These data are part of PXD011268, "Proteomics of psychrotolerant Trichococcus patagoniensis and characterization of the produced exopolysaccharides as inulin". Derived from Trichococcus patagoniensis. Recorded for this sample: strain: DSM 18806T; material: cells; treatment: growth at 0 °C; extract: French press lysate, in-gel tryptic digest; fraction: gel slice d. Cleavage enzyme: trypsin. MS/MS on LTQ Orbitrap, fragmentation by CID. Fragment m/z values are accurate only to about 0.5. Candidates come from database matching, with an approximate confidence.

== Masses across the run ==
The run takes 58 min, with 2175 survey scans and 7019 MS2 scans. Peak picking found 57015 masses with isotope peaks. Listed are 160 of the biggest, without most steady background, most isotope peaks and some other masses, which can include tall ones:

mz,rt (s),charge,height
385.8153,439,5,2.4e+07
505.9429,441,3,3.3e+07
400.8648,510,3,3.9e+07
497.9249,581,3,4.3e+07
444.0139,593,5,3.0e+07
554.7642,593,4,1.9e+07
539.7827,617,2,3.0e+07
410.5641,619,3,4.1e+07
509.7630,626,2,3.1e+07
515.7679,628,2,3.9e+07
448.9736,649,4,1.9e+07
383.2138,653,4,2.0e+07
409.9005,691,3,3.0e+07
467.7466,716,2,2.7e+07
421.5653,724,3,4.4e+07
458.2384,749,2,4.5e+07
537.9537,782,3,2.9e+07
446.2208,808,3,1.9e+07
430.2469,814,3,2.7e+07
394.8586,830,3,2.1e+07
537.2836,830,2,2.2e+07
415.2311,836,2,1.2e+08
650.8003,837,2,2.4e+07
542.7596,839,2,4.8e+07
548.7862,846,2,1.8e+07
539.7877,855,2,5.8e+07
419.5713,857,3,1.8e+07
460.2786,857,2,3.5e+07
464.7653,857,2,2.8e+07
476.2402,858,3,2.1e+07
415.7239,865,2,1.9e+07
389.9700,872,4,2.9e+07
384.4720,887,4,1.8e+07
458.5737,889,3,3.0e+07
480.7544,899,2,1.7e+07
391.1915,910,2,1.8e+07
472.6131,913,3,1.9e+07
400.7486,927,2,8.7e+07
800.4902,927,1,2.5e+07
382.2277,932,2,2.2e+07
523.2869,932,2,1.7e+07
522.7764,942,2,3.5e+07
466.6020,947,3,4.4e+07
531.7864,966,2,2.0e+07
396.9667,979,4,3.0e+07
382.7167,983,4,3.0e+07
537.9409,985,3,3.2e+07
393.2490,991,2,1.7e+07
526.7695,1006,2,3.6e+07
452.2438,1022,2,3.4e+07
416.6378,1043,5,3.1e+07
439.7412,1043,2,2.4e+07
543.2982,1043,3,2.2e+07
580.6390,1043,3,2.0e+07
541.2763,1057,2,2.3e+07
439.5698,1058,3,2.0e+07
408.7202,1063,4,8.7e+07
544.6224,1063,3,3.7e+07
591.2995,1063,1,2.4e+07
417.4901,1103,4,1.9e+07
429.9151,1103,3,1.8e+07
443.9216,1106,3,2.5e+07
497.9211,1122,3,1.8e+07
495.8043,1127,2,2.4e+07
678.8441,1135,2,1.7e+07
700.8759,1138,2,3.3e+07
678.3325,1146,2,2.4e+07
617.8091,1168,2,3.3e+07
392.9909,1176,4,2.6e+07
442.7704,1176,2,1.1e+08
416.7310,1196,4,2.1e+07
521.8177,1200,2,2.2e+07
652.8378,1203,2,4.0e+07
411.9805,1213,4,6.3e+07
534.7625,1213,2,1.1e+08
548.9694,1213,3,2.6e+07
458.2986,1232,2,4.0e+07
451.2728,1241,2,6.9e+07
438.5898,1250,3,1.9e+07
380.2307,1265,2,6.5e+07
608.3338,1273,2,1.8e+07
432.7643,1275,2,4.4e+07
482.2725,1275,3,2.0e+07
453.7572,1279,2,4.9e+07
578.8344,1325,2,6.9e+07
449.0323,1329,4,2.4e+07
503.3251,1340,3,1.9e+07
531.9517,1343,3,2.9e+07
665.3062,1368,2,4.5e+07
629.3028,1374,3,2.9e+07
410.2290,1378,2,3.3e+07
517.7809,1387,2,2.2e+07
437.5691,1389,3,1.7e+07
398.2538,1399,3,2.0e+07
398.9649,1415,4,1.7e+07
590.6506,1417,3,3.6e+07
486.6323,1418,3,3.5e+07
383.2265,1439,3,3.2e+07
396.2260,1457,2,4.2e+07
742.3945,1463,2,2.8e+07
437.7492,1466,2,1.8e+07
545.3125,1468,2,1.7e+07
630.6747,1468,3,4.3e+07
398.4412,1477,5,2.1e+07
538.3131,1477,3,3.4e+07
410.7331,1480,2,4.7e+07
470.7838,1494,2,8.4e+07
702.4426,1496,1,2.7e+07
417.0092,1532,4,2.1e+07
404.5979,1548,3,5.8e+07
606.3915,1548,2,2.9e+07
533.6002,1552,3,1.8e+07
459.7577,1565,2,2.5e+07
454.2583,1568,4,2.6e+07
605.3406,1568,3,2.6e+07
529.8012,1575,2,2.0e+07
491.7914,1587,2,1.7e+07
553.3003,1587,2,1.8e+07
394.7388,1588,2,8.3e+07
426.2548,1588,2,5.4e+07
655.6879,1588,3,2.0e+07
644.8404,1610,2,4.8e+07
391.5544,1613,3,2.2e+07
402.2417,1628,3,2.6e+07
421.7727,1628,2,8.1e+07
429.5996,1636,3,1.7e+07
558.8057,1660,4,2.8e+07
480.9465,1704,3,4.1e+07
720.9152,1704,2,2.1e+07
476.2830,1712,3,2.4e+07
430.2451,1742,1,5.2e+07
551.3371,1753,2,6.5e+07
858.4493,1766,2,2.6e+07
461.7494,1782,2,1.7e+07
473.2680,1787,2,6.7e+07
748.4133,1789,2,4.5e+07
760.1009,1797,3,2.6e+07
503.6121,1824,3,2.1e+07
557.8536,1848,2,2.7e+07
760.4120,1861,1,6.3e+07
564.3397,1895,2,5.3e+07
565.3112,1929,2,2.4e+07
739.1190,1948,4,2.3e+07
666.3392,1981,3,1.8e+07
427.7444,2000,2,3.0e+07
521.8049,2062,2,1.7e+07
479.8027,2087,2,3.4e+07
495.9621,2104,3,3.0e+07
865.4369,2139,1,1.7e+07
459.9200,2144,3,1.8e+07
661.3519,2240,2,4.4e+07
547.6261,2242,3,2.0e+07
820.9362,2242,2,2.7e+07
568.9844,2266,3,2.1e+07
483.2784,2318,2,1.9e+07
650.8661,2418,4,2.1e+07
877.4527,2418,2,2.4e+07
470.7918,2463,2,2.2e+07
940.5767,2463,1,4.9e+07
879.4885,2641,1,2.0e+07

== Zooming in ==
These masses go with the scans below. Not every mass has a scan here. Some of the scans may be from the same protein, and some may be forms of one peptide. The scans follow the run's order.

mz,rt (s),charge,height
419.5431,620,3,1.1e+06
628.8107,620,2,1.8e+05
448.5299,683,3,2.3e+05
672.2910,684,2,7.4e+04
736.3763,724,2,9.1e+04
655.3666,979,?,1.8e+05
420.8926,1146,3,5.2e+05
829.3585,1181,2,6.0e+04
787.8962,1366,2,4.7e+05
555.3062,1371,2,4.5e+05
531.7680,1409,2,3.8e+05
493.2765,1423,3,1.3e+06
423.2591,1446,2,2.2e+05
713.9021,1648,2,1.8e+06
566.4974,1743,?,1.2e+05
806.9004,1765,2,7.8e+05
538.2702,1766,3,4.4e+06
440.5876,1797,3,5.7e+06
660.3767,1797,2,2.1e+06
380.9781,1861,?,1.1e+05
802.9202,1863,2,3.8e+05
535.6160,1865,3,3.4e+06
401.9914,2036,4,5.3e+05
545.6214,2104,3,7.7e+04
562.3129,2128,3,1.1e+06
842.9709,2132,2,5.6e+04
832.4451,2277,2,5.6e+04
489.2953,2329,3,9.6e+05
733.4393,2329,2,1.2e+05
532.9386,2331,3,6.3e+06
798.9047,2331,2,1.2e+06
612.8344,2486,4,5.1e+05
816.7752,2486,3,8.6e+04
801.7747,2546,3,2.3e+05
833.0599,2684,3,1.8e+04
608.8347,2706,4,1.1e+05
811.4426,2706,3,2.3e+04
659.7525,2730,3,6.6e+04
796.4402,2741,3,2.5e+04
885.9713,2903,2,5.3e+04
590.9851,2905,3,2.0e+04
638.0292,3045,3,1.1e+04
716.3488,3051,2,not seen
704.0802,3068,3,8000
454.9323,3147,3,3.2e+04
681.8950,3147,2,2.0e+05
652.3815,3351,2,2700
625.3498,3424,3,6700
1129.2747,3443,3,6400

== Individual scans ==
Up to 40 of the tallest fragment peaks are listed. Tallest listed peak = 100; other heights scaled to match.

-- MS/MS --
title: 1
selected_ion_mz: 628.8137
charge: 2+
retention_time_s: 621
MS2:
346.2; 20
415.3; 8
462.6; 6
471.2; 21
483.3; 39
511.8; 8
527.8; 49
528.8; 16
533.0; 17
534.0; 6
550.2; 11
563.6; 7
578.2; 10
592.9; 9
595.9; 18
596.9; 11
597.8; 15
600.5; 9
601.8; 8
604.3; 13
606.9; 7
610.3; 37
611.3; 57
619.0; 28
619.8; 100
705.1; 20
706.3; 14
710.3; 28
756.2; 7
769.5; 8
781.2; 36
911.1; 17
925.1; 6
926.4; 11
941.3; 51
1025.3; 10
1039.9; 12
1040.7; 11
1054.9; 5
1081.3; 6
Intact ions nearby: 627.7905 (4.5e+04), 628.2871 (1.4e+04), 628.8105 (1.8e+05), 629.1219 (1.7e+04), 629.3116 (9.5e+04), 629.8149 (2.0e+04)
Marked peaks: 346.2 [y3+]; 471.2 [y8++]; 483.3 [y4+]; 527.8 [y9++]; 578.2 [y10++]; 611.3 [y5+]; 619.8 [p-H2O++]; 710.3 [y6+]; 756.2 [b7-H2O+]; 781.2 [y7+]; 941.3 [y8+]; 1025.3 [b9+]
Match: TTIC(+57.02)AVQHNGR (99%)

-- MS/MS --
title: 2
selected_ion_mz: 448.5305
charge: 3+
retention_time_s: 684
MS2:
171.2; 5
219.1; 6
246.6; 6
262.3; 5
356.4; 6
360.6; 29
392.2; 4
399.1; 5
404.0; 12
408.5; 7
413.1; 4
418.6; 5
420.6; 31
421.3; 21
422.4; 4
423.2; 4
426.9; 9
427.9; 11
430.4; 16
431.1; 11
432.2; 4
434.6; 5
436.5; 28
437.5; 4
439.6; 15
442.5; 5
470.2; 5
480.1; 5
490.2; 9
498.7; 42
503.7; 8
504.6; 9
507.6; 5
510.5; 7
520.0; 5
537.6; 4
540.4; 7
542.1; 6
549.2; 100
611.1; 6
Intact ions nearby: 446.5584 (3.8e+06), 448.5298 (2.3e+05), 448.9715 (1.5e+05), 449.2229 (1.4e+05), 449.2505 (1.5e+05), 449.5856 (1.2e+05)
Marked peaks: 219.1 [a2+]; 392.2 [y6++]; 420.6 [y7++]; 470.2 [y8++]; 498.7 [y9++]; 549.2 [y10++]
Match: DMTGVGM(+15.99)M(+15.99)DAKR (90%)

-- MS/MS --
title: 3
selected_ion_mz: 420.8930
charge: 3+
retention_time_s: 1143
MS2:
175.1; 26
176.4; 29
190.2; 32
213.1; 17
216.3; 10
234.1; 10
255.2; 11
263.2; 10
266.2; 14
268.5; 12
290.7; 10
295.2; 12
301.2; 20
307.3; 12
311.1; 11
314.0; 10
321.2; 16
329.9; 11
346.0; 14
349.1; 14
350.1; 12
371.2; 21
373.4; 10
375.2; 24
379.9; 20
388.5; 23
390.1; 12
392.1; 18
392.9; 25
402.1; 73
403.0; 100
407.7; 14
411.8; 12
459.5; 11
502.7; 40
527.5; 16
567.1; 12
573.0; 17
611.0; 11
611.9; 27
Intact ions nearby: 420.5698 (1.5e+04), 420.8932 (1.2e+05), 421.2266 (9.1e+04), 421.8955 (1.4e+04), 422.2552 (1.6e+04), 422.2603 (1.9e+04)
Marked peaks: no assignments
Match: unidentified

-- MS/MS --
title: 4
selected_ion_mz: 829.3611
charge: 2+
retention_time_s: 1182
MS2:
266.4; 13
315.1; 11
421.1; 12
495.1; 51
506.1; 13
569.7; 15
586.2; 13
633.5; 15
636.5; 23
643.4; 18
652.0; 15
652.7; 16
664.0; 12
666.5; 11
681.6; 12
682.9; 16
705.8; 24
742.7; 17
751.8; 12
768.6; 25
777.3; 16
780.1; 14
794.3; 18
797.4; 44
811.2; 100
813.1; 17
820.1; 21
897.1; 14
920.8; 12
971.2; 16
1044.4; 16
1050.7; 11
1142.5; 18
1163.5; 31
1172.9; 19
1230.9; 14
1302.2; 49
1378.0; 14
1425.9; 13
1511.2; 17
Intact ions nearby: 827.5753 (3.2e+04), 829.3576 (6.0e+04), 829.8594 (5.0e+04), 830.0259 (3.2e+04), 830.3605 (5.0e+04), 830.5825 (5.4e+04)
Marked peaks: 495.1 [y4+]; 586.2 [a5+]; 652.0 [y10++]; 820.1 [p-H2O++]; 897.1 [y7+]; 1044.4 [y8+]; 1163.5 [b9+]; 1302.2 [y10+]
Match: EIIEEM(+15.99)C(+57.02)EIM(+15.99)NSK (98%)

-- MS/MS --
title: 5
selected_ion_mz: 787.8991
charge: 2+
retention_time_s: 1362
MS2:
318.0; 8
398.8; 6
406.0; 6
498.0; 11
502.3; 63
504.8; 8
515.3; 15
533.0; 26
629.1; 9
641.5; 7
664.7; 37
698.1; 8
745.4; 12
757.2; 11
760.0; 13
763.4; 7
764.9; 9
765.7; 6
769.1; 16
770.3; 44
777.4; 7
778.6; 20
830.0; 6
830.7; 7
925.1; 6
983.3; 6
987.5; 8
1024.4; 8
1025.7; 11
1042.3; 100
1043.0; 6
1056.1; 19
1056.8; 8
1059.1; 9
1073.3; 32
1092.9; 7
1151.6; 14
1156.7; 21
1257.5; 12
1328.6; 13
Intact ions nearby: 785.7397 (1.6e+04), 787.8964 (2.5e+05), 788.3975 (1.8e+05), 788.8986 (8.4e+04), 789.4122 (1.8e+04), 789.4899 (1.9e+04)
Marked peaks: 318.0 [b3+]; 502.3 [y4+]; 515.3 [b5-H2O+]; 533.0 [b5+]; 629.1 [y11++]; 664.7 [y12++]; 745.4 [b7+]; 778.6 [p-H2O++]; 1024.4 [y9-H2O+]; 1042.3 [y9+]; 1073.3 [b10+]; 1156.7 [y10+]; 1257.5 [y11+]; 1328.6 [y12+]
Match: FVATNPDTNLPTER (90%)

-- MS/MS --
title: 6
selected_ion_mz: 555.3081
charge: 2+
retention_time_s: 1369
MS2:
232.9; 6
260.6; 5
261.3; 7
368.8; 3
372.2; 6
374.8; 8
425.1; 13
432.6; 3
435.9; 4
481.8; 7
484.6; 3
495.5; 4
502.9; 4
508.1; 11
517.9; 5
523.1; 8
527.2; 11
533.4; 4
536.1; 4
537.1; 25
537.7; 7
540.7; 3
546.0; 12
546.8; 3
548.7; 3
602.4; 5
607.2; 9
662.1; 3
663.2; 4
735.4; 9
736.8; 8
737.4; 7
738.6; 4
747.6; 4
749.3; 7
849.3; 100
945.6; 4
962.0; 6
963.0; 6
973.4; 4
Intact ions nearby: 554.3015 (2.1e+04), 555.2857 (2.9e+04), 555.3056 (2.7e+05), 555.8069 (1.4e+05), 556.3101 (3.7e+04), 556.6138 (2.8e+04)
Marked peaks: 374.8 [b3+]; 425.1 [y7++]; 481.8 [y8++]; 508.1 [y4+]; 546.0 [p-H2O++]; 602.4 [b5+]; 607.2 [y5+]; 735.4 [y6+]; 749.3 [b6+]; 849.3 [y7+]
Match: FINQVM(+15.99)ITK (99%)

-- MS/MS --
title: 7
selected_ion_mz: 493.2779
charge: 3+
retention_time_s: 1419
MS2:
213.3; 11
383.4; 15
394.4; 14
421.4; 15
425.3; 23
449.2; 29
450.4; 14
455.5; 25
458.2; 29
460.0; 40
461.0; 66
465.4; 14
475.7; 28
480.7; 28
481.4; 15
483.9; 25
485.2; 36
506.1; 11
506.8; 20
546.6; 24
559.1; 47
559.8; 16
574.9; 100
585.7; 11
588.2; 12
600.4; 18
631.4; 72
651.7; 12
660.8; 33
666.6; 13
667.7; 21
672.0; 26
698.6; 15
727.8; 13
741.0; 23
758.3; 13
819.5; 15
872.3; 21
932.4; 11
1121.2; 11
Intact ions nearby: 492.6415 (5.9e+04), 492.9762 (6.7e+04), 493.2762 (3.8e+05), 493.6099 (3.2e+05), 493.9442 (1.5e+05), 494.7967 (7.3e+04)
Marked peaks: no assignments
Match: unassigned

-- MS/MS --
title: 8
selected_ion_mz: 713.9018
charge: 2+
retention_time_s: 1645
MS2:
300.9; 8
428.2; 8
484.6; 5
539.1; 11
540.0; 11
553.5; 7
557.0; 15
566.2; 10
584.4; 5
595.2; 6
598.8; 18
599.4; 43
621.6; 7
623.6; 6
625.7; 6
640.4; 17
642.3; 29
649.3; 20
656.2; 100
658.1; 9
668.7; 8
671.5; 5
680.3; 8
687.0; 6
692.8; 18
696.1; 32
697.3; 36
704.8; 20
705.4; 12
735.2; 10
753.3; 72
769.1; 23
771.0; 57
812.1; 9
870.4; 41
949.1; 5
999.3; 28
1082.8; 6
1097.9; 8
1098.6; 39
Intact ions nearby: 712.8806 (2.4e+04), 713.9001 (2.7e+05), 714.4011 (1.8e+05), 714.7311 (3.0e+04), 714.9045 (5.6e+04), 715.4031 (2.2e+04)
Marked peaks: 300.9 [a4+]; 428.2 [b5+]; 539.1 [b6-H2O+]; 557.0 [b6+]; 625.7 [y14-H2O++]; 656.2 [y8+]; 658.1 [b7+]; 704.8 [p-H2O++]; 753.3 [b8-H2O+]; 769.1 [y9+]; 771.0 [b8+]; 870.4 [y10+]; 999.3 [y11+]; 1098.6 [y12+]
Match: GTGIVETLPGAAGGVK (90%)

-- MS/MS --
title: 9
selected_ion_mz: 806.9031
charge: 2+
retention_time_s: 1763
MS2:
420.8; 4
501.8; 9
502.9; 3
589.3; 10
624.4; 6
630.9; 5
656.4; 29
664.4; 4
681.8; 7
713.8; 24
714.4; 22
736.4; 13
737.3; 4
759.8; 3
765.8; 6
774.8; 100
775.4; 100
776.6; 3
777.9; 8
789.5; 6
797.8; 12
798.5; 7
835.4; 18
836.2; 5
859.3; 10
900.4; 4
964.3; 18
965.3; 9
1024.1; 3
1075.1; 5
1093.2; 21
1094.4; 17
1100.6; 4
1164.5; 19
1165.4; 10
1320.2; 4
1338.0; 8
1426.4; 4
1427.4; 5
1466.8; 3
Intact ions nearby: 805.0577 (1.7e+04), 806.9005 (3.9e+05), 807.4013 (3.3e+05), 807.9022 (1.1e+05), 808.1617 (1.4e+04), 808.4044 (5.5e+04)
Marked peaks: 501.8 [b5-H2O+ or y4+]; 589.3 [y5+]; 630.9 [b6-H2O+]; 656.4 [y11++]; 713.8 [y12++]; 736.4 [y6+]; 737.3 [y6+ 13C]; 797.8 [p-H2O++]; 835.4 [y7+]; 836.2 [y7+ 13C]; 859.3 [b8-H2O+]; 964.3 [y8+]; 965.3 [y8+ 13C]; 1093.2 [b10-H2O+ or y9+]; 1164.5 [y10+]; 1165.4 [y10+ 13C]; 1320.2 [b12-H2O+]; 1426.4 [y12+]
Match: SVDFAEEVM(+15.99)SQVKK (99%)

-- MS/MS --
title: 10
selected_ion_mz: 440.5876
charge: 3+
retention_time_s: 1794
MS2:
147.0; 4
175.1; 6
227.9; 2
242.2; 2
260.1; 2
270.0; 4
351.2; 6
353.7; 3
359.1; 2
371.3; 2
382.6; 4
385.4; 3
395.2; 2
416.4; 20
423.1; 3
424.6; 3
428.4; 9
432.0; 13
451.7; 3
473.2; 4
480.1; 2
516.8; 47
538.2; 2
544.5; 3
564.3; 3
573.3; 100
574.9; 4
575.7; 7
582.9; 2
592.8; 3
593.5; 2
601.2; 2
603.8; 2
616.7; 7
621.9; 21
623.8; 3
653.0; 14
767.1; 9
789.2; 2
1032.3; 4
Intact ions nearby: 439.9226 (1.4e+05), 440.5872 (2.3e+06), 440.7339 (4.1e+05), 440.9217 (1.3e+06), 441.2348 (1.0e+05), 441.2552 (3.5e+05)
Marked peaks: 175.1 [b2+]; 260.1 [a3+]; 270.0 [b3-H2O+]; 351.2 [y6++]; 382.6 [y10+++]; 473.2 [y8++]; 516.8 [y9++]; 573.3 [y10++]; 601.2 [b6-H2O+]; 616.7 [y11++]
Match: SSISEDLSIIKK (98%)

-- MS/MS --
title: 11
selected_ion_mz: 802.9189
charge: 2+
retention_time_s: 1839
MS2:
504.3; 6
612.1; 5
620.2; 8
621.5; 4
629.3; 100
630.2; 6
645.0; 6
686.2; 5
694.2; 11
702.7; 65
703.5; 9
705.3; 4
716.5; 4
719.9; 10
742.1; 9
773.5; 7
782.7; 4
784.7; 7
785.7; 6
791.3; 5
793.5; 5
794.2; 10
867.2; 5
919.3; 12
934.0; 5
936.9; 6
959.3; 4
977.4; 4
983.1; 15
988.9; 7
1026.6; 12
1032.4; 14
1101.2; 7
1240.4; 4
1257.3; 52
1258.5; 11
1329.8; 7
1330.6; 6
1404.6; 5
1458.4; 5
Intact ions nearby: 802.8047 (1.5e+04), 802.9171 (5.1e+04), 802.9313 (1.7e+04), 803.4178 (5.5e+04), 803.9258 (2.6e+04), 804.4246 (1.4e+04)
Marked peaks: 504.3 [y4+]; 620.2 [y11-H2O++]; 629.3 [y11++]; 686.2 [b6+]; 694.2 [y12-H2O++ or y12-NH3++]; 702.7 [y12++]; 719.9 [y6+]; 791.3 [y7+]; 867.2 [b8-H2O+]; 919.3 [y8+]; 1032.4 [y9+]; 1101.2 [b10+]; 1240.4 [y11-NH3+]; 1257.3 [y11+]; 1404.6 [y12+]
Match: SLFPQLQATDNDKK (99%)

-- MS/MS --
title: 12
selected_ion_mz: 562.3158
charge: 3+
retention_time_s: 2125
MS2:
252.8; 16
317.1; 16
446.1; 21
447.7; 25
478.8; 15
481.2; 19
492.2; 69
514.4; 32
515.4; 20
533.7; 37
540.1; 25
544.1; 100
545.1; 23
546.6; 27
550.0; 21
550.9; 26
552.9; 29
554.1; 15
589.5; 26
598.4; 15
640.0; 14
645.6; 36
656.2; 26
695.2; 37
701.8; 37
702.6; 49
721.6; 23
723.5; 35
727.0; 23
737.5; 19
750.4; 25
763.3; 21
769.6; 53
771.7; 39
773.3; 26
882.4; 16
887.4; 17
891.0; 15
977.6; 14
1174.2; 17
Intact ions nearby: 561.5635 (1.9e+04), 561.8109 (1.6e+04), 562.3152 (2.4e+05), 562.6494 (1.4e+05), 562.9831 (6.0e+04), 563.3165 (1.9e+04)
Marked peaks: 492.2 [b10++]; 540.1 [b11-H2O++]; 544.1 [y10++]; 589.5 [y5+]; 702.6 [y6+]; 763.3 [y14-H2O++]; 771.7 [y14++]; 773.3 [y7+]; 887.4 [y8+]
Match: AAEQKAAQNALESLIK (90%)

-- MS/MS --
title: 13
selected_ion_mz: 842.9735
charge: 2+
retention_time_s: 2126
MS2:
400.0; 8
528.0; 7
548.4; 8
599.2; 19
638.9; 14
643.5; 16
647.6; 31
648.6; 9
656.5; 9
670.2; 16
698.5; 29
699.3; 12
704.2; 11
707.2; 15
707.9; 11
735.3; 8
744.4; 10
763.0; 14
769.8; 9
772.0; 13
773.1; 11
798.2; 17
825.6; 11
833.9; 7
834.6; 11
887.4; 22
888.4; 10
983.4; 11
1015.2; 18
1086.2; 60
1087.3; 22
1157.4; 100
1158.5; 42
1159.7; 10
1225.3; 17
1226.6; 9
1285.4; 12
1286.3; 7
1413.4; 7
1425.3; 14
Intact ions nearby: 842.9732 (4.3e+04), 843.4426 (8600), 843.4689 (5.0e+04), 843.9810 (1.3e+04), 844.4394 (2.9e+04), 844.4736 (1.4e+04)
Marked peaks: 400.0 [b4+]; 528.0 [b5+]; 599.2 [b6+]; 643.5 [y12++]; 647.6 [b13-H2O++]; 670.2 [b7+]; 707.2 [y13++]; 769.8 [b15++]; 772.0 [y14++]; 798.2 [b8+]; 833.9 [p-H2O++]; 887.4 [y8+]; 888.4 [y8+ 13C]; 983.4 [b10+]; 1015.2 [y9+]; 1086.2 [y10+]; 1087.3 [y10+ 13C]; 1157.4 [y11+]; 1158.5 [y11+ 13C]; 1225.3 [b12+]; 1285.4 [y12+]; 1286.3 [y12+ 13C]; 1413.4 [y13+]; 1425.3 [b14+]
Match: AAEQKAAQNALESLIK (99%)

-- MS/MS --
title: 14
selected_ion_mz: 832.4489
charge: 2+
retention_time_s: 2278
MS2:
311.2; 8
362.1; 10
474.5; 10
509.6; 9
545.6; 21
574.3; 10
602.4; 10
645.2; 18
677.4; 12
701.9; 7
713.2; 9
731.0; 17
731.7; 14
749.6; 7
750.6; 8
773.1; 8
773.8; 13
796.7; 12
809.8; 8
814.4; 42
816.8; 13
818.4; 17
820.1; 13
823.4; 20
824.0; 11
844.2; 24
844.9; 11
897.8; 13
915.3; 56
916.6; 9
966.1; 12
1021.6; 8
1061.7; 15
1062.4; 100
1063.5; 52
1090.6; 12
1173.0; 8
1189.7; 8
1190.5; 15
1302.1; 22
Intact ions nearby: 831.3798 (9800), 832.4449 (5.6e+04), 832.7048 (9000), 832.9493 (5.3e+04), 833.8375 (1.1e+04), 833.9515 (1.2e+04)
Marked peaks: 362.1 [y4+]; 545.6 [b10++]; 574.3 [y6+]; 645.2 [y7+]; 677.4 [y13++]; 773.1 [y8+]; 820.1 [b7+]; 823.4 [p-H2O++]; 844.2 [y9+]; 915.3 [y10+]; 1062.4 [y11+]; 1063.5 [y11+ 13C]; 1189.7 [b11+]; 1190.5 [y12+]
Match: (-17.03)-QQAYKFAAQAVLGSAK (99%)

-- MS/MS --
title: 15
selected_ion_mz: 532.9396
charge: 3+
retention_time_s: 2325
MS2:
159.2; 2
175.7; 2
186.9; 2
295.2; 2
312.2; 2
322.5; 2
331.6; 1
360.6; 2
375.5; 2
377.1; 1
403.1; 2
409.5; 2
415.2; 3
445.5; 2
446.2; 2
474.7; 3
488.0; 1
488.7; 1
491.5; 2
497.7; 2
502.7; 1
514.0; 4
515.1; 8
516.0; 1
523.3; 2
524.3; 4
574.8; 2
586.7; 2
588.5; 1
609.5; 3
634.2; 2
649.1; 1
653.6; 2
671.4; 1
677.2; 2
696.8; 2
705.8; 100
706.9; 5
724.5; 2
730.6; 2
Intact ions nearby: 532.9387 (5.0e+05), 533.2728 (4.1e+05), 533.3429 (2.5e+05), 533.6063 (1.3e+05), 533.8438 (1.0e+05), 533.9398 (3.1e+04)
Marked peaks: 159.2 [a2+]; 474.7 [y8++]; 705.8 [y12++]
Match: SVDFAEEVMSQVKK (90%)

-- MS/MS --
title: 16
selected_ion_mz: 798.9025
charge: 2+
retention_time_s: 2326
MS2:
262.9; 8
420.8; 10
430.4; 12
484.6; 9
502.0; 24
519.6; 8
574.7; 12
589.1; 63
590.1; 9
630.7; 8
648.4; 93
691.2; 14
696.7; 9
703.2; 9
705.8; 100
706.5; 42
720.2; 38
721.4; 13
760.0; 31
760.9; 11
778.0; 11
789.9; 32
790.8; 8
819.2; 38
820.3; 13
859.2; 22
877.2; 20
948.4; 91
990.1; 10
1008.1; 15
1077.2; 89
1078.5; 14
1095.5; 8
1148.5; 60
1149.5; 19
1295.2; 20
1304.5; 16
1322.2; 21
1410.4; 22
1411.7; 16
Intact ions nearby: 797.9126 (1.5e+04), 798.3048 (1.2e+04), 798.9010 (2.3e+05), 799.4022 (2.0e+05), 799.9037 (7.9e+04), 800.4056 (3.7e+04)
Against scan 9, this peptide measures about 16.00 Da lighter. Shared peaks include that scan's y5+. Moved by the same mass, divided by the ion's charge: scan 9's y6+ to 720.2, y7+ to 819.2, y8+ to 948.4, y10+ to 1148.5, y11++ to 648.4.
Marked peaks: 420.8 [a4+]; 502.0 [y4+ or b5-H2O+]; 574.7 [y10++]; 589.1 [y5+]; 590.1 [y5+ 13C]; 648.4 [y11++]; 696.7 [y12-H2O++]; 703.2 [y6-NH3+]; 705.8 [y12++]; 720.2 [y6+]; 721.4 [y6+ 13C]; 760.0 [b7-H2O+]; 760.9 [b7-H2O+ 13C]; 778.0 [b7+]; 789.9 [p-H2O++]; 819.2 [y7+]; 820.3 [y7+ 13C]; 859.2 [b8-H2O+]; 877.2 [b8+]; 948.4 [y8+]; 990.1 [b9-H2O+]; 1008.1 [b9+]; 1077.2 [y9+]; 1148.5 [y10+]; 1149.5 [y10+ 13C]; 1295.2 [y11+]; 1304.5 [b12-H2O+]; 1322.2 [b12+]; 1410.4 [y12+]
Match: SVDFAEEVMSQVKK (99%)

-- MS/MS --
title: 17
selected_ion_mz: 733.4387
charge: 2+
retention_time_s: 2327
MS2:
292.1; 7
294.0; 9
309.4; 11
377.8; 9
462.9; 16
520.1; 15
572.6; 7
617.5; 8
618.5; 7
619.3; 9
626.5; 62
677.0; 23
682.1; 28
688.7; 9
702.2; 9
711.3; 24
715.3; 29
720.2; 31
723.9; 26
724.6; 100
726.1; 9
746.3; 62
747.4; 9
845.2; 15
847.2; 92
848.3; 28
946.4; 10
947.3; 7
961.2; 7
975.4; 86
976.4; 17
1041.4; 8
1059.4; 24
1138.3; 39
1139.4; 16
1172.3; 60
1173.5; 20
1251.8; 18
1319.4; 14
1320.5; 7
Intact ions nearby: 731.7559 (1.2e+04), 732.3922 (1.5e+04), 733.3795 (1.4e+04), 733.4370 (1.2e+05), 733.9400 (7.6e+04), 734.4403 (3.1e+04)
Marked peaks: 294.0 [y2+]; 462.9 [a4+]; 520.1 [y4+]; 619.3 [b5+]; 626.5 [y10++]; 677.0 [y11++]; 702.2 [b6-H2O+]; 720.2 [b6+]; 724.6 [p-H2O++]; 746.3 [y6+]; 747.4 [y6+ 13C]; 847.2 [y7+]; 848.3 [y7+ 13C]; 946.4 [b8+]; 947.3 [b8+ 13C]; 975.4 [y8+]; 976.4 [y8+ 13C]; 1041.4 [b9-H2O+]; 1059.4 [b9+]; 1138.3 [y9+]; 1139.4 [y9+ 13C]; 1172.3 [b10+]; 1173.5 [b10+ 13C]; 1251.8 [y10+]; 1319.4 [b11+]; 1320.5 [b11+ 13C]
Match: LTLYKTPELIFK (99%)

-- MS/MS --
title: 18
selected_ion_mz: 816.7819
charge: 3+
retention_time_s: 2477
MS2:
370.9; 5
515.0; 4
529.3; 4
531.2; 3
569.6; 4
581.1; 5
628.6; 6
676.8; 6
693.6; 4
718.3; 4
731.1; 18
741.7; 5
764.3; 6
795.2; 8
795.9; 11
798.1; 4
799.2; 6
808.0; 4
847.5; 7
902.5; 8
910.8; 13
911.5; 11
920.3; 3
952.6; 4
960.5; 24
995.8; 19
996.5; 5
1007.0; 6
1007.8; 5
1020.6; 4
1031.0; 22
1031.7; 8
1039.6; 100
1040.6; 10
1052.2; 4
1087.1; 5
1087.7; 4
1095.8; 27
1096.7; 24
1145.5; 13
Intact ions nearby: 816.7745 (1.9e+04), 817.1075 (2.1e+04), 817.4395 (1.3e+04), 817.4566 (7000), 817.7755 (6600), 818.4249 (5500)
Marked peaks: 529.3 [b6+]; 731.1 [y20+++]; 910.8 [y16++]; 920.3 [y8+]; 960.5 [y17++]; 995.8 [y18++]; 1031.0 [y19-NH3++ or y19-H2O++]; 1039.6 [y19++]; 1145.5 [y21++]
Match: SAVISAVQTTIEKSIAM(+15.99)SKPKEN (90%)

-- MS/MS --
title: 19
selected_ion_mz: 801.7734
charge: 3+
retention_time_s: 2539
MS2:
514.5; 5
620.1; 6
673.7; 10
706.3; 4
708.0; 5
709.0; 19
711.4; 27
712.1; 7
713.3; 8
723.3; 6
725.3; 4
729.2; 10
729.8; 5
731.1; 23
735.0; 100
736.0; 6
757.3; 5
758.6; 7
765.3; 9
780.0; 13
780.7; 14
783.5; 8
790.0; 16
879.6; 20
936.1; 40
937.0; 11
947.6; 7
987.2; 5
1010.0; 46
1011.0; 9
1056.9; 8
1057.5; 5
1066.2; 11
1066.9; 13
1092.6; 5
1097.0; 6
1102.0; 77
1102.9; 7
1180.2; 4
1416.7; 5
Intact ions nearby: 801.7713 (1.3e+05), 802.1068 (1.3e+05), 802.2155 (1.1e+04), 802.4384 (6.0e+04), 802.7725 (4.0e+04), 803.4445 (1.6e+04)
Marked peaks: 673.7 [y17+++]; 709.0 [y12++]; 711.4 [y18+++]; 713.3 [y6-H2O+]; 729.2 [y19-H2O+++]; 735.0 [y19+++]; 765.3 [y13++]; 780.7 [b14++]; 879.6 [y15++]; 936.1 [y16++]; 1010.0 [y17++]; 1057.5 [y18-H2O++]; 1066.9 [y18++]; 1102.0 [y19++]; 1416.7 [y12+]
Match: TVALM(+15.99)NNNIDTDQIIPKVFLK (90%)

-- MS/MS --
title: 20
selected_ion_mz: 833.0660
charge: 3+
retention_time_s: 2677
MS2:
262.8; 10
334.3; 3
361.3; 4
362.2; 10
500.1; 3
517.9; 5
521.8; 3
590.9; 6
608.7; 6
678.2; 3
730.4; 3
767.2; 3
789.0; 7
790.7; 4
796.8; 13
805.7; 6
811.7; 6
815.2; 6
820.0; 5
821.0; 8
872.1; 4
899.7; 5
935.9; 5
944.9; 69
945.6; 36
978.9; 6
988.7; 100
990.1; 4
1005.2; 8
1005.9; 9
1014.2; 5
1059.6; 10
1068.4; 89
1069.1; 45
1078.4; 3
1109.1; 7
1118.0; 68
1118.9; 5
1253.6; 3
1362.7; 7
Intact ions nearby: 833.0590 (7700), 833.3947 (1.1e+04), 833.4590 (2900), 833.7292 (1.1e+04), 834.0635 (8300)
Marked peaks: 262.8 [b2+]; 362.2 [b3+ or y3-NH3+]; 678.2 [a6+]; 935.9 [y18-H2O++]; 944.9 [y18++]; 988.7 [y19++]; 1059.6 [y20-H2O++ or b20++]; 1068.4 [y20++]; 1109.1 [y21-H2O++]; 1118.0 [y21++]; 1362.7 [y12+]
Match: DM(+15.99)VC(+57.02)SPGGTTIEAVAELEKNGFR (90%)

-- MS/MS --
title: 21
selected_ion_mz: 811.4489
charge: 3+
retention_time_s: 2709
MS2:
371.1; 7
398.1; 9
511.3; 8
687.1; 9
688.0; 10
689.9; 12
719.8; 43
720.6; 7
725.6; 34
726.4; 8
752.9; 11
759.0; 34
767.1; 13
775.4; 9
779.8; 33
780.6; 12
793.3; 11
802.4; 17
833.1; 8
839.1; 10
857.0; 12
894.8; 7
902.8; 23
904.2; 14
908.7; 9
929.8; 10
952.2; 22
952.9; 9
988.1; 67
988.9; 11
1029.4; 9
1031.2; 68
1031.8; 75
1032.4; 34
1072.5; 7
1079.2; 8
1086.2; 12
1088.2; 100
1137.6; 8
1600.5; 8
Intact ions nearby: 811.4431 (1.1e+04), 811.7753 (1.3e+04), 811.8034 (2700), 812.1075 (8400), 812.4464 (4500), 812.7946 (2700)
Compared with scan 18, this peptide measures about 16.00 Da lighter. Shifted by that mass, divided by the ion's charge: scan 18's y8+ to 904.2, y16++ to 902.8, y17++ to 952.9, y18++ to 988.1, y19++ to 1031.8.
Marked peaks: 371.1 [b4+]; 511.3 [b6-H2O+]; 759.0 [y21+++]; 839.1 [y15++]; 857.0 [b17-H2O++]; 902.8 [y16++]; 904.2 [y8+]; 952.9 [y17++]; 988.1 [y18++]; 1031.8 [y19++]; 1079.2 [y20-H2O++]; 1086.2 [b21++]; 1088.2 [y20++]; 1137.6 [y21++]
Match: SAVISAVQTTIEKSIAMSKPKEN (99%)

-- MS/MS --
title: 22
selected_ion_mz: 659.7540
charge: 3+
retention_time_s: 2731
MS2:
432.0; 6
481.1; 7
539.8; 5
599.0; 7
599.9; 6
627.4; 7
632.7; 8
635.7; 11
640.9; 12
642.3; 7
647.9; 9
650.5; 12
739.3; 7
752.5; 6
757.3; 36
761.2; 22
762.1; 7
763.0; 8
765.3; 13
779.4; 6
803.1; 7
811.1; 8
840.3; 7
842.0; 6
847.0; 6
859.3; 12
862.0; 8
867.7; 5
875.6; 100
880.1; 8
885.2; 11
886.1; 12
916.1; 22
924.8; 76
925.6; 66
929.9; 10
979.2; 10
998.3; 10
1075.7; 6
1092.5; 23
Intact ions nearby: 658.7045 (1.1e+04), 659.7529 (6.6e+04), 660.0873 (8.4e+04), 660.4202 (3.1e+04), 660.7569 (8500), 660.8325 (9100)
Marked peaks: 481.1 [b9-H2O++]; 739.3 [y7-H2O+]; 757.3 [y7+]; 761.2 [y14++ or b7-H2O+]; 779.4 [b7+]; 859.3 [b16++]; 875.6 [y16++]; 880.1 [b8+]; 885.2 [y8+]; 916.1 [b17++ or y17-H2O++]; 924.8 [y17++]; 979.2 [b9+]; 998.3 [y9+]; 1092.5 [b10+]
Match: KVEVPIITVLKSPEALLK (99%)

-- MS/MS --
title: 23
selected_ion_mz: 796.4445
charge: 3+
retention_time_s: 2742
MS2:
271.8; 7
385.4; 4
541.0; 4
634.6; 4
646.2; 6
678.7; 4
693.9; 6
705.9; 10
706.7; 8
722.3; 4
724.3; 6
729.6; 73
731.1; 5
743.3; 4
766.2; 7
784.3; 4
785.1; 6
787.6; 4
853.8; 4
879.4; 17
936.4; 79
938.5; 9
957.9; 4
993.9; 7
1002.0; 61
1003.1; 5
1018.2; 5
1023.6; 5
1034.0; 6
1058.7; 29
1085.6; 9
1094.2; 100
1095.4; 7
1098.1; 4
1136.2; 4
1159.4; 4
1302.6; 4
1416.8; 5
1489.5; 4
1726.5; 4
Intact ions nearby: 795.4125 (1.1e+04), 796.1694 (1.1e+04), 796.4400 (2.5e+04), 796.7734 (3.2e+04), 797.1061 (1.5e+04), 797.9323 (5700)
Against scan 19, the neutral mass is about 15.99 Da lighter. Recurring here: scan 19's y12+, y15++ and y16++. Moved by the same mass, divided by the ion's charge: scan 19's y17++ to 1002.0, y18++ to 1058.7, y18+++ to 705.9, y19++ to 1094.2, y19+++ to 729.6.
Marked peaks: 271.8 [b3+]; 705.9 [y18+++]; 729.6 [y19+++]; 879.4 [y15++]; 936.4 [y16++]; 1002.0 [y17++]; 1058.7 [y18++]; 1085.6 [y9+]; 1094.2 [y19++]; 1302.6 [b12+]; 1416.8 [y12+]
Match: TVALMNNNIDTDQIIPKVFLK (99%)

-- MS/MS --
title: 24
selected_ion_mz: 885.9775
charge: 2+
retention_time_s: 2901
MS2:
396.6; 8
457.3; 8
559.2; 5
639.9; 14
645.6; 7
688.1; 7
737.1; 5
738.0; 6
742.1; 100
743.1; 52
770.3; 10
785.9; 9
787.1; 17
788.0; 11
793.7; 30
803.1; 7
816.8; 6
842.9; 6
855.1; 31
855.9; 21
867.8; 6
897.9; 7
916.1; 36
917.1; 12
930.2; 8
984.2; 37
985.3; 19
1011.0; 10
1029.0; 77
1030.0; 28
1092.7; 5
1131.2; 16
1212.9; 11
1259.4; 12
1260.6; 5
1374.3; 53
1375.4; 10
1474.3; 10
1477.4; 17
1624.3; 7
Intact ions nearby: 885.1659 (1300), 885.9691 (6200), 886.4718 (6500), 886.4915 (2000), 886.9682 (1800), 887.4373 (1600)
Marked peaks: 639.9 [b6+]; 688.1 [y11++]; 737.1 [y12++]; 742.1 [y6+]; 743.1 [y6+ 13C]; 787.1 [b7+]; 788.0 [b7+ 13C]; 793.7 [y13++]; 855.1 [y7+]; 855.9 [y7+ 13C]; 916.1 [b8+]; 917.1 [b8+ 13C]; 984.2 [y8+]; 985.3 [y8+ 13C]; 1131.2 [y9+]; 1259.4 [y10+]; 1260.6 [y10+ 13C]; 1374.3 [y11+]; 1375.4 [y11+ 13C]; 1477.4 [b13+]
Match: AILVDQFELPSTYFK (99%)

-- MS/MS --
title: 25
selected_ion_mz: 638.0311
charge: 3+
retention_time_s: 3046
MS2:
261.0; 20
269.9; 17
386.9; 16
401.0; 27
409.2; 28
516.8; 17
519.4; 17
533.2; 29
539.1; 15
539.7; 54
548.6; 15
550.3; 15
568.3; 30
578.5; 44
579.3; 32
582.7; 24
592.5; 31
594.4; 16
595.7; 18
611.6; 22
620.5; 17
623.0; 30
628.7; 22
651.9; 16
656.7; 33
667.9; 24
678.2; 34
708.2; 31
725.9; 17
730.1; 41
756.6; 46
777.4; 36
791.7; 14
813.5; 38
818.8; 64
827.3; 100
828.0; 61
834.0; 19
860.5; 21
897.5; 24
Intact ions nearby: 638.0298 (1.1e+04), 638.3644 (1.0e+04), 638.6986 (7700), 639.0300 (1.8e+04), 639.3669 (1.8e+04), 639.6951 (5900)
Marked peaks: 519.4 [y5+]; 592.5 [b12++]; 708.2 [y14++]; 756.6 [y15++]; 813.5 [y16++]; 834.0 [b17++]; 860.5 [b18-H2O++ or y17-H2O++]
Match: SSILPTIALSISPLADSAR (60%)

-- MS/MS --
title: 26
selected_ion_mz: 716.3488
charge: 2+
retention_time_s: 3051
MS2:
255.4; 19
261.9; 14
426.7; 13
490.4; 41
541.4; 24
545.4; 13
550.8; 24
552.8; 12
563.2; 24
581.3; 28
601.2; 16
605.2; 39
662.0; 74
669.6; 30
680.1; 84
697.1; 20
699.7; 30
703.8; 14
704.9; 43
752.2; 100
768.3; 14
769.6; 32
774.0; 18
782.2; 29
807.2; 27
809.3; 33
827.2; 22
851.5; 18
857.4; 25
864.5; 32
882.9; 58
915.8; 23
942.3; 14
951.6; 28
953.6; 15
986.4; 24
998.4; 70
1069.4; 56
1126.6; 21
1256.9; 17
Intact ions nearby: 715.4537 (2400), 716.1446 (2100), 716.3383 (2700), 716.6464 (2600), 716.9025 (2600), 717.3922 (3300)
Marked peaks: 490.4 [y3+]; 563.2 [b6-H2O+]; 581.3 [b6+]; 605.2 [y4+]; 680.1 [b7+]; 752.2 [y5+]; 809.3 [b8-H2O+]; 827.2 [b8+]; 851.5 [y6+]; 942.3 [b9+]; 998.4 [y7+]; 1069.4 [y8+]; 1126.6 [y9+]
Match: TGFGAFVFDEWR (90%)

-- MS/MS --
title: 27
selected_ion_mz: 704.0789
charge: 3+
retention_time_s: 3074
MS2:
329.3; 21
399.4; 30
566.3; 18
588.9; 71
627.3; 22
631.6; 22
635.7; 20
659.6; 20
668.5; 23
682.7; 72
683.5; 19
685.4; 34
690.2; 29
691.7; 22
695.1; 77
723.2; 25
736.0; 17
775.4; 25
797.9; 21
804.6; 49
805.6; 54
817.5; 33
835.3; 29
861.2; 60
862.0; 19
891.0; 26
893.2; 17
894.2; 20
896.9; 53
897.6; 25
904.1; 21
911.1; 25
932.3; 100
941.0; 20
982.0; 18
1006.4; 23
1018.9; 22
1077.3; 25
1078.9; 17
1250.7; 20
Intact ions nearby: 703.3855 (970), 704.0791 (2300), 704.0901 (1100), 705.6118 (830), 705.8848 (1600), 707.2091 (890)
Marked peaks: 329.3 [y6++]; 668.5 [y13++]; 775.4 [b7+]; 861.2 [y16++]; 896.9 [y17++]; 932.3 [y18++]; 982.0 [y19++]; 1250.7 [b12-H2O+]
Match: M(+15.99)VAAIC(+57.02)IAPVILANAGLLKR (90%)

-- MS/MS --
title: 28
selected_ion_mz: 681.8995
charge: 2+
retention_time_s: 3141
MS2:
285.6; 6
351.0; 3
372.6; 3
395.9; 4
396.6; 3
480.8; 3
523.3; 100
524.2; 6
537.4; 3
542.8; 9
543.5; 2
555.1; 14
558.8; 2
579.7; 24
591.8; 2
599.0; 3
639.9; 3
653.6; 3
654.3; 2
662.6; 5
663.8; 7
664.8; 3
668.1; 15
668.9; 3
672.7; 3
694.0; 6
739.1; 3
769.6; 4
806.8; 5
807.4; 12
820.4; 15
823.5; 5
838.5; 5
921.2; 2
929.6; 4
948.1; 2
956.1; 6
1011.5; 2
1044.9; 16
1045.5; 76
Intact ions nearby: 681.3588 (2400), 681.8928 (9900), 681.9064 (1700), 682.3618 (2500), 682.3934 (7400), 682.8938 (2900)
Marked peaks: 523.3 [y11++]; 542.8 [b6+]; 579.7 [y12++]; 820.4 [y8+]; 1045.5 [y11+]
Match: GFIPGAGALTAFLK (90%)

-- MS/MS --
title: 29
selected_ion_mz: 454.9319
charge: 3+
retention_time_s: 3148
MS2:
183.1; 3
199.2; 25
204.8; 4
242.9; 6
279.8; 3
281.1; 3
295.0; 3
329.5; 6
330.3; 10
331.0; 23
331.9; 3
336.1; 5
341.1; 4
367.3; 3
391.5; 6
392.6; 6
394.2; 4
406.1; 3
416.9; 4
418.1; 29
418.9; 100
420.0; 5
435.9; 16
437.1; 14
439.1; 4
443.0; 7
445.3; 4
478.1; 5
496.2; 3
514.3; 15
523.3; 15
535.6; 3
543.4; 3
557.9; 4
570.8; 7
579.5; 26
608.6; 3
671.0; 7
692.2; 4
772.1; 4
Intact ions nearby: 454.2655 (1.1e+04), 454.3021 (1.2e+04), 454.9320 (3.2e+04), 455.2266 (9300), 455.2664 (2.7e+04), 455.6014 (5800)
Marked peaks: 204.8 [b2+]; 336.1 [b8++]; 478.1 [y4+]; 514.3 [y11-H2O++]; 523.3 [y11++]; 579.5 [y12++]; 671.0 [b8+]; 692.2 [y6+]
Match: GFIPGAGALTAFLK (90%)

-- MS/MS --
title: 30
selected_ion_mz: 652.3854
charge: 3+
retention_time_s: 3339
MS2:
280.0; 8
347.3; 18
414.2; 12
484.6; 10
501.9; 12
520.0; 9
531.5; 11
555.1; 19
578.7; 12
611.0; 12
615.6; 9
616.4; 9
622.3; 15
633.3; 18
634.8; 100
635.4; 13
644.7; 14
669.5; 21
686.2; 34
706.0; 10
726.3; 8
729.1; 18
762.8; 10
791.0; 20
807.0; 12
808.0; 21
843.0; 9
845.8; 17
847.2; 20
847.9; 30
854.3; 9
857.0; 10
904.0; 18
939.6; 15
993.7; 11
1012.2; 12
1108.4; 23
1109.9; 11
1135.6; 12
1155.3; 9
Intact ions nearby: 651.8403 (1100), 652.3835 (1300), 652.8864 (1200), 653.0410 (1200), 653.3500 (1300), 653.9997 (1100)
Marked peaks: 501.9 [b5+]; 555.1 [y11++]; 634.8 [b12++]; 686.2 [y7+]; 762.8 [b15++]; 847.9 [b17++]; 854.3 [y17++]; 904.0 [y18++]; 1108.4 [y11+]; 1155.3 [b11+]
Match: M(+15.99)VAAIC(+57.02)IAPVILANAGLLK picked at isotope +1 (90%)

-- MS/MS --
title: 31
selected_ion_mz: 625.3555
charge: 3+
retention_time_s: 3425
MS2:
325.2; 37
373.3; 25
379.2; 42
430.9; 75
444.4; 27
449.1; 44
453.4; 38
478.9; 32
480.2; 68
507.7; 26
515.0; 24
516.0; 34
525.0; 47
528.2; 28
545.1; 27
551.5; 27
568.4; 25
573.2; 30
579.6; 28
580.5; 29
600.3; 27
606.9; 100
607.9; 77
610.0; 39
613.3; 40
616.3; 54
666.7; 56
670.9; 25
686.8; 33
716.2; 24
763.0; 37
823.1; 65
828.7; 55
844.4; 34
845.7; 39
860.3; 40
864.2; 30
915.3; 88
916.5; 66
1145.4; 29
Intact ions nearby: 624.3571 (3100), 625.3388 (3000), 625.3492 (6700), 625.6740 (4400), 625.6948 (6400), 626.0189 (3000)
Marked peaks: 430.9 [b7++]; 444.4 [y4+]; 480.2 [b8++]; 507.7 [y10++]; 515.0 [y5+]; 516.0 [b9++]; 573.2 [b10++]; 616.3 [y6+]; 716.2 [b13++]; 823.1 [y15++]; 828.7 [b15++]; 844.4 [y8+]; 860.3 [b7+]; 864.2 [b16++]; 915.3 [y9+]; 1145.4 [b10+]
Match: NDKFQNLVADITAIIAK (99%)

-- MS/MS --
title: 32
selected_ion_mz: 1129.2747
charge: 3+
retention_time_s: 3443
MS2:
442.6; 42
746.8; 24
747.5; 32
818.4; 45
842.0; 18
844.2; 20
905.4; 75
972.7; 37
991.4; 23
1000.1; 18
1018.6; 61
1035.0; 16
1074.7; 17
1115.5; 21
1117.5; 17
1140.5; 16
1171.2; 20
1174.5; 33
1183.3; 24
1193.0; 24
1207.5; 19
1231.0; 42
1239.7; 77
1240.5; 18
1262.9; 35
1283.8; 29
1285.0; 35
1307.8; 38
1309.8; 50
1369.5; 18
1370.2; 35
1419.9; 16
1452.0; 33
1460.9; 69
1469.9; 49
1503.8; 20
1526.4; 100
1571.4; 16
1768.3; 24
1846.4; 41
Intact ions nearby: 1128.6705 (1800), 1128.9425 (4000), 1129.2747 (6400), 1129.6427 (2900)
Marked peaks: 747.5 [y7+]; 818.4 [y8+]; 905.4 [y9+]; 1018.6 [y10+]; 1231.0 [y12+]; 1283.8 [b25++]; 1369.5 [b27++]; 1460.9 [b29-H2O++]; 1469.9 [b29++]; 1526.4 [b30++]; 1571.4 [y31++]
Match: NKPETVEAALAIETADGTLNDVILSATTVIGEK picked at isotope +2 (75%); else NKPETVEAALAIETADGTLN(+0.98)DVILSATTVIGEK picked at isotope +1 (10%)

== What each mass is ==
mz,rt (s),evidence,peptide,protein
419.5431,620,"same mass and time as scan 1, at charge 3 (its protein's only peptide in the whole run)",TTIC(+57.02)AVQHNGR,hslV (rests on one peptide)
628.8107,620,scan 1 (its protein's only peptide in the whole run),TTIC(+57.02)AVQHNGR,hslV (rests on one peptide)
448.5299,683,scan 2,DMTGVGM(+15.99)M(+15.99)DAKR,tsf
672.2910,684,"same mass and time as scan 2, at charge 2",DMTGVGM(+15.99)M(+15.99)DAKR,tsf
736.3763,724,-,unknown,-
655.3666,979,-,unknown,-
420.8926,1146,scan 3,unknown,-
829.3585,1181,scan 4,EIIEEM(+15.99)C(+57.02)EIM(+15.99)NSK,Purine operon repressor PurR (A0A2T5IPD0)
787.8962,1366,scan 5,FVATNPDTNLPTER,4-nitrophenyl phosphatase (A0A2T5IJ70)
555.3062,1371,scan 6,FINQVM(+15.99)ITK,rnc
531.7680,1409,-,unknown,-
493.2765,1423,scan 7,unknown,-
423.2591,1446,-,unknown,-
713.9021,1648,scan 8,GTGIVETLPGAAGGVK,Purine operon repressor PurR (A0A2T5IPD0)
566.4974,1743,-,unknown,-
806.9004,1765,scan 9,SVDFAEEVM(+15.99)SQVKK,tsf
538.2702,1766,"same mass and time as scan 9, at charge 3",SVDFAEEVM(+15.99)SQVKK,tsf
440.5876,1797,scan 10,SSISEDLSIIKK,Purine operon repressor PurR (A0A2T5IPD0)
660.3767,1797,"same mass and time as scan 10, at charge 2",SSISEDLSIIKK,Purine operon repressor PurR (A0A2T5IPD0)
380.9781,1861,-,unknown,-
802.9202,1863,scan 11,SLFPQLQATDNDKK,Peptidyl-prolyl cis-trans isomerase (A0A2T5IJ42)
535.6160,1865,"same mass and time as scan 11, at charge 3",SLFPQLQATDNDKK,Peptidyl-prolyl cis-trans isomerase (A0A2T5IJ42)
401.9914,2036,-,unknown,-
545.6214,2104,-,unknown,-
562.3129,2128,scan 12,AAEQKAAQNALESLIK,rnc
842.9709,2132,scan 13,AAEQKAAQNALESLIK,rnc
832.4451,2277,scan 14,(-17.03)-QQAYKFAAQAVLGSAK,proC
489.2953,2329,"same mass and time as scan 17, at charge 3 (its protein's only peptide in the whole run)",LTLYKTPELIFK,rbfA (rests on one peptide)
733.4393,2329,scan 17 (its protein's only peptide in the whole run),LTLYKTPELIFK,rbfA (rests on one peptide)
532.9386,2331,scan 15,SVDFAEEVMSQVKK,tsf
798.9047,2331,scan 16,SVDFAEEVMSQVKK,tsf
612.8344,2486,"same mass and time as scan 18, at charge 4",SAVISAVQTTIEKSIAM(+15.99)SKPKEN,proC
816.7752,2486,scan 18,SAVISAVQTTIEKSIAM(+15.99)SKPKEN,proC
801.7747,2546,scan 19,TVALM(+15.99)NNNIDTDQIIPKVFLK,leuD
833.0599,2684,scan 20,DM(+15.99)VC(+57.02)SPGGTTIEAVAELEKNGFR,proC
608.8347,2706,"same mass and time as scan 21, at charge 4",SAVISAVQTTIEKSIAMSKPKEN,proC
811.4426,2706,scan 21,SAVISAVQTTIEKSIAMSKPKEN,proC
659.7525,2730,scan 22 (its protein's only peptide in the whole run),KVEVPIITVLKSPEALLK,PTS system IIB component (Fru family) (A0A2T5IJN9) (rests on one peptide)
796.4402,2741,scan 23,TVALMNNNIDTDQIIPKVFLK,leuD
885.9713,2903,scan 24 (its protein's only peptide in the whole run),AILVDQFELPSTYFK,rnhC (rests on one peptide)
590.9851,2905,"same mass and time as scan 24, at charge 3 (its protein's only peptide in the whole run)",AILVDQFELPSTYFK,rnhC (rests on one peptide)
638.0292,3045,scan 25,SSILPTIALSISPLADSAR (uncertain),"Oligopeptide transport system permease protein (A0A2T5IKW4), if the peptide is right"
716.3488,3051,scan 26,TGFGAFVFDEWR,leuD
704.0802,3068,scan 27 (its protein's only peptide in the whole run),M(+15.99)VAAIC(+57.02)IAPVILANAGLLKR,Protease I (A0A2T5IKJ5) (rests on one peptide)
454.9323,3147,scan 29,GFIPGAGALTAFLK,4-nitrophenyl phosphatase (A0A2T5IJ70)
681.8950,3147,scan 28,GFIPGAGALTAFLK,4-nitrophenyl phosphatase (A0A2T5IJ70)
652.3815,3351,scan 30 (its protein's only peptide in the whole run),M(+15.99)VAAIC(+57.02)IAPVILANAGLLK picked at isotope +1,Protease I (A0A2T5IKJ5) (rests on one peptide)
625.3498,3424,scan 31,NDKFQNLVADITAIIAK,tsf
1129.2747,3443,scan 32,NKPETVEAALAIETADGTLNDVILSATTVIGEK picked at isotope +2 (uncertain),tsf

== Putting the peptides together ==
- Scans 2, 9, 15, 16, 31 and 32: 4 peptides of Elongation factor Ts (tsf, A0A2T5IK99). These scans cover residues 14-25, 86-135 and 280-293 of its 293 residues.
- Scans 4, 8 and 10: 3 peptides of Purine operon repressor PurR (C8U37_10353, A0A2T5IPD0). These scans cover residues 38-49, 55-70 and 82-94 of its 275 residues.
- Scans 5, 28 and 29: 2 peptides of 4-nitrophenyl phosphatase (C8U37_112111, A0A2T5IJ70). These scans cover residues 129-156 of its 241 residues.
- Scans 6, 12 and 13: 2 peptides of Ribonuclease 3 (rnc, A0A2T5IAF0). These scans cover residues 141-149 and 214-229 of its 229 residues.
- Scans 14, 18, 20 and 21: 3 peptides of Pyrroline-5-carboxylate reductase (proC, A0A2T5IQG6). These scans cover residues 198-213 and 227-272 of its 272 residues.
- Scans 19, 23 and 26: 2 peptides of 3-isopropylmalate dehydratase small subunit (leuD, A0A2T5IAV1). These scans cover residues 11-31 and 36-47 of its 195 residues.
- Scans 27 and 30: 2 peptides of Protease I (C8U37_109108, A0A2T5IKJ5). These scans cover residues 97-116 of its 169 residues.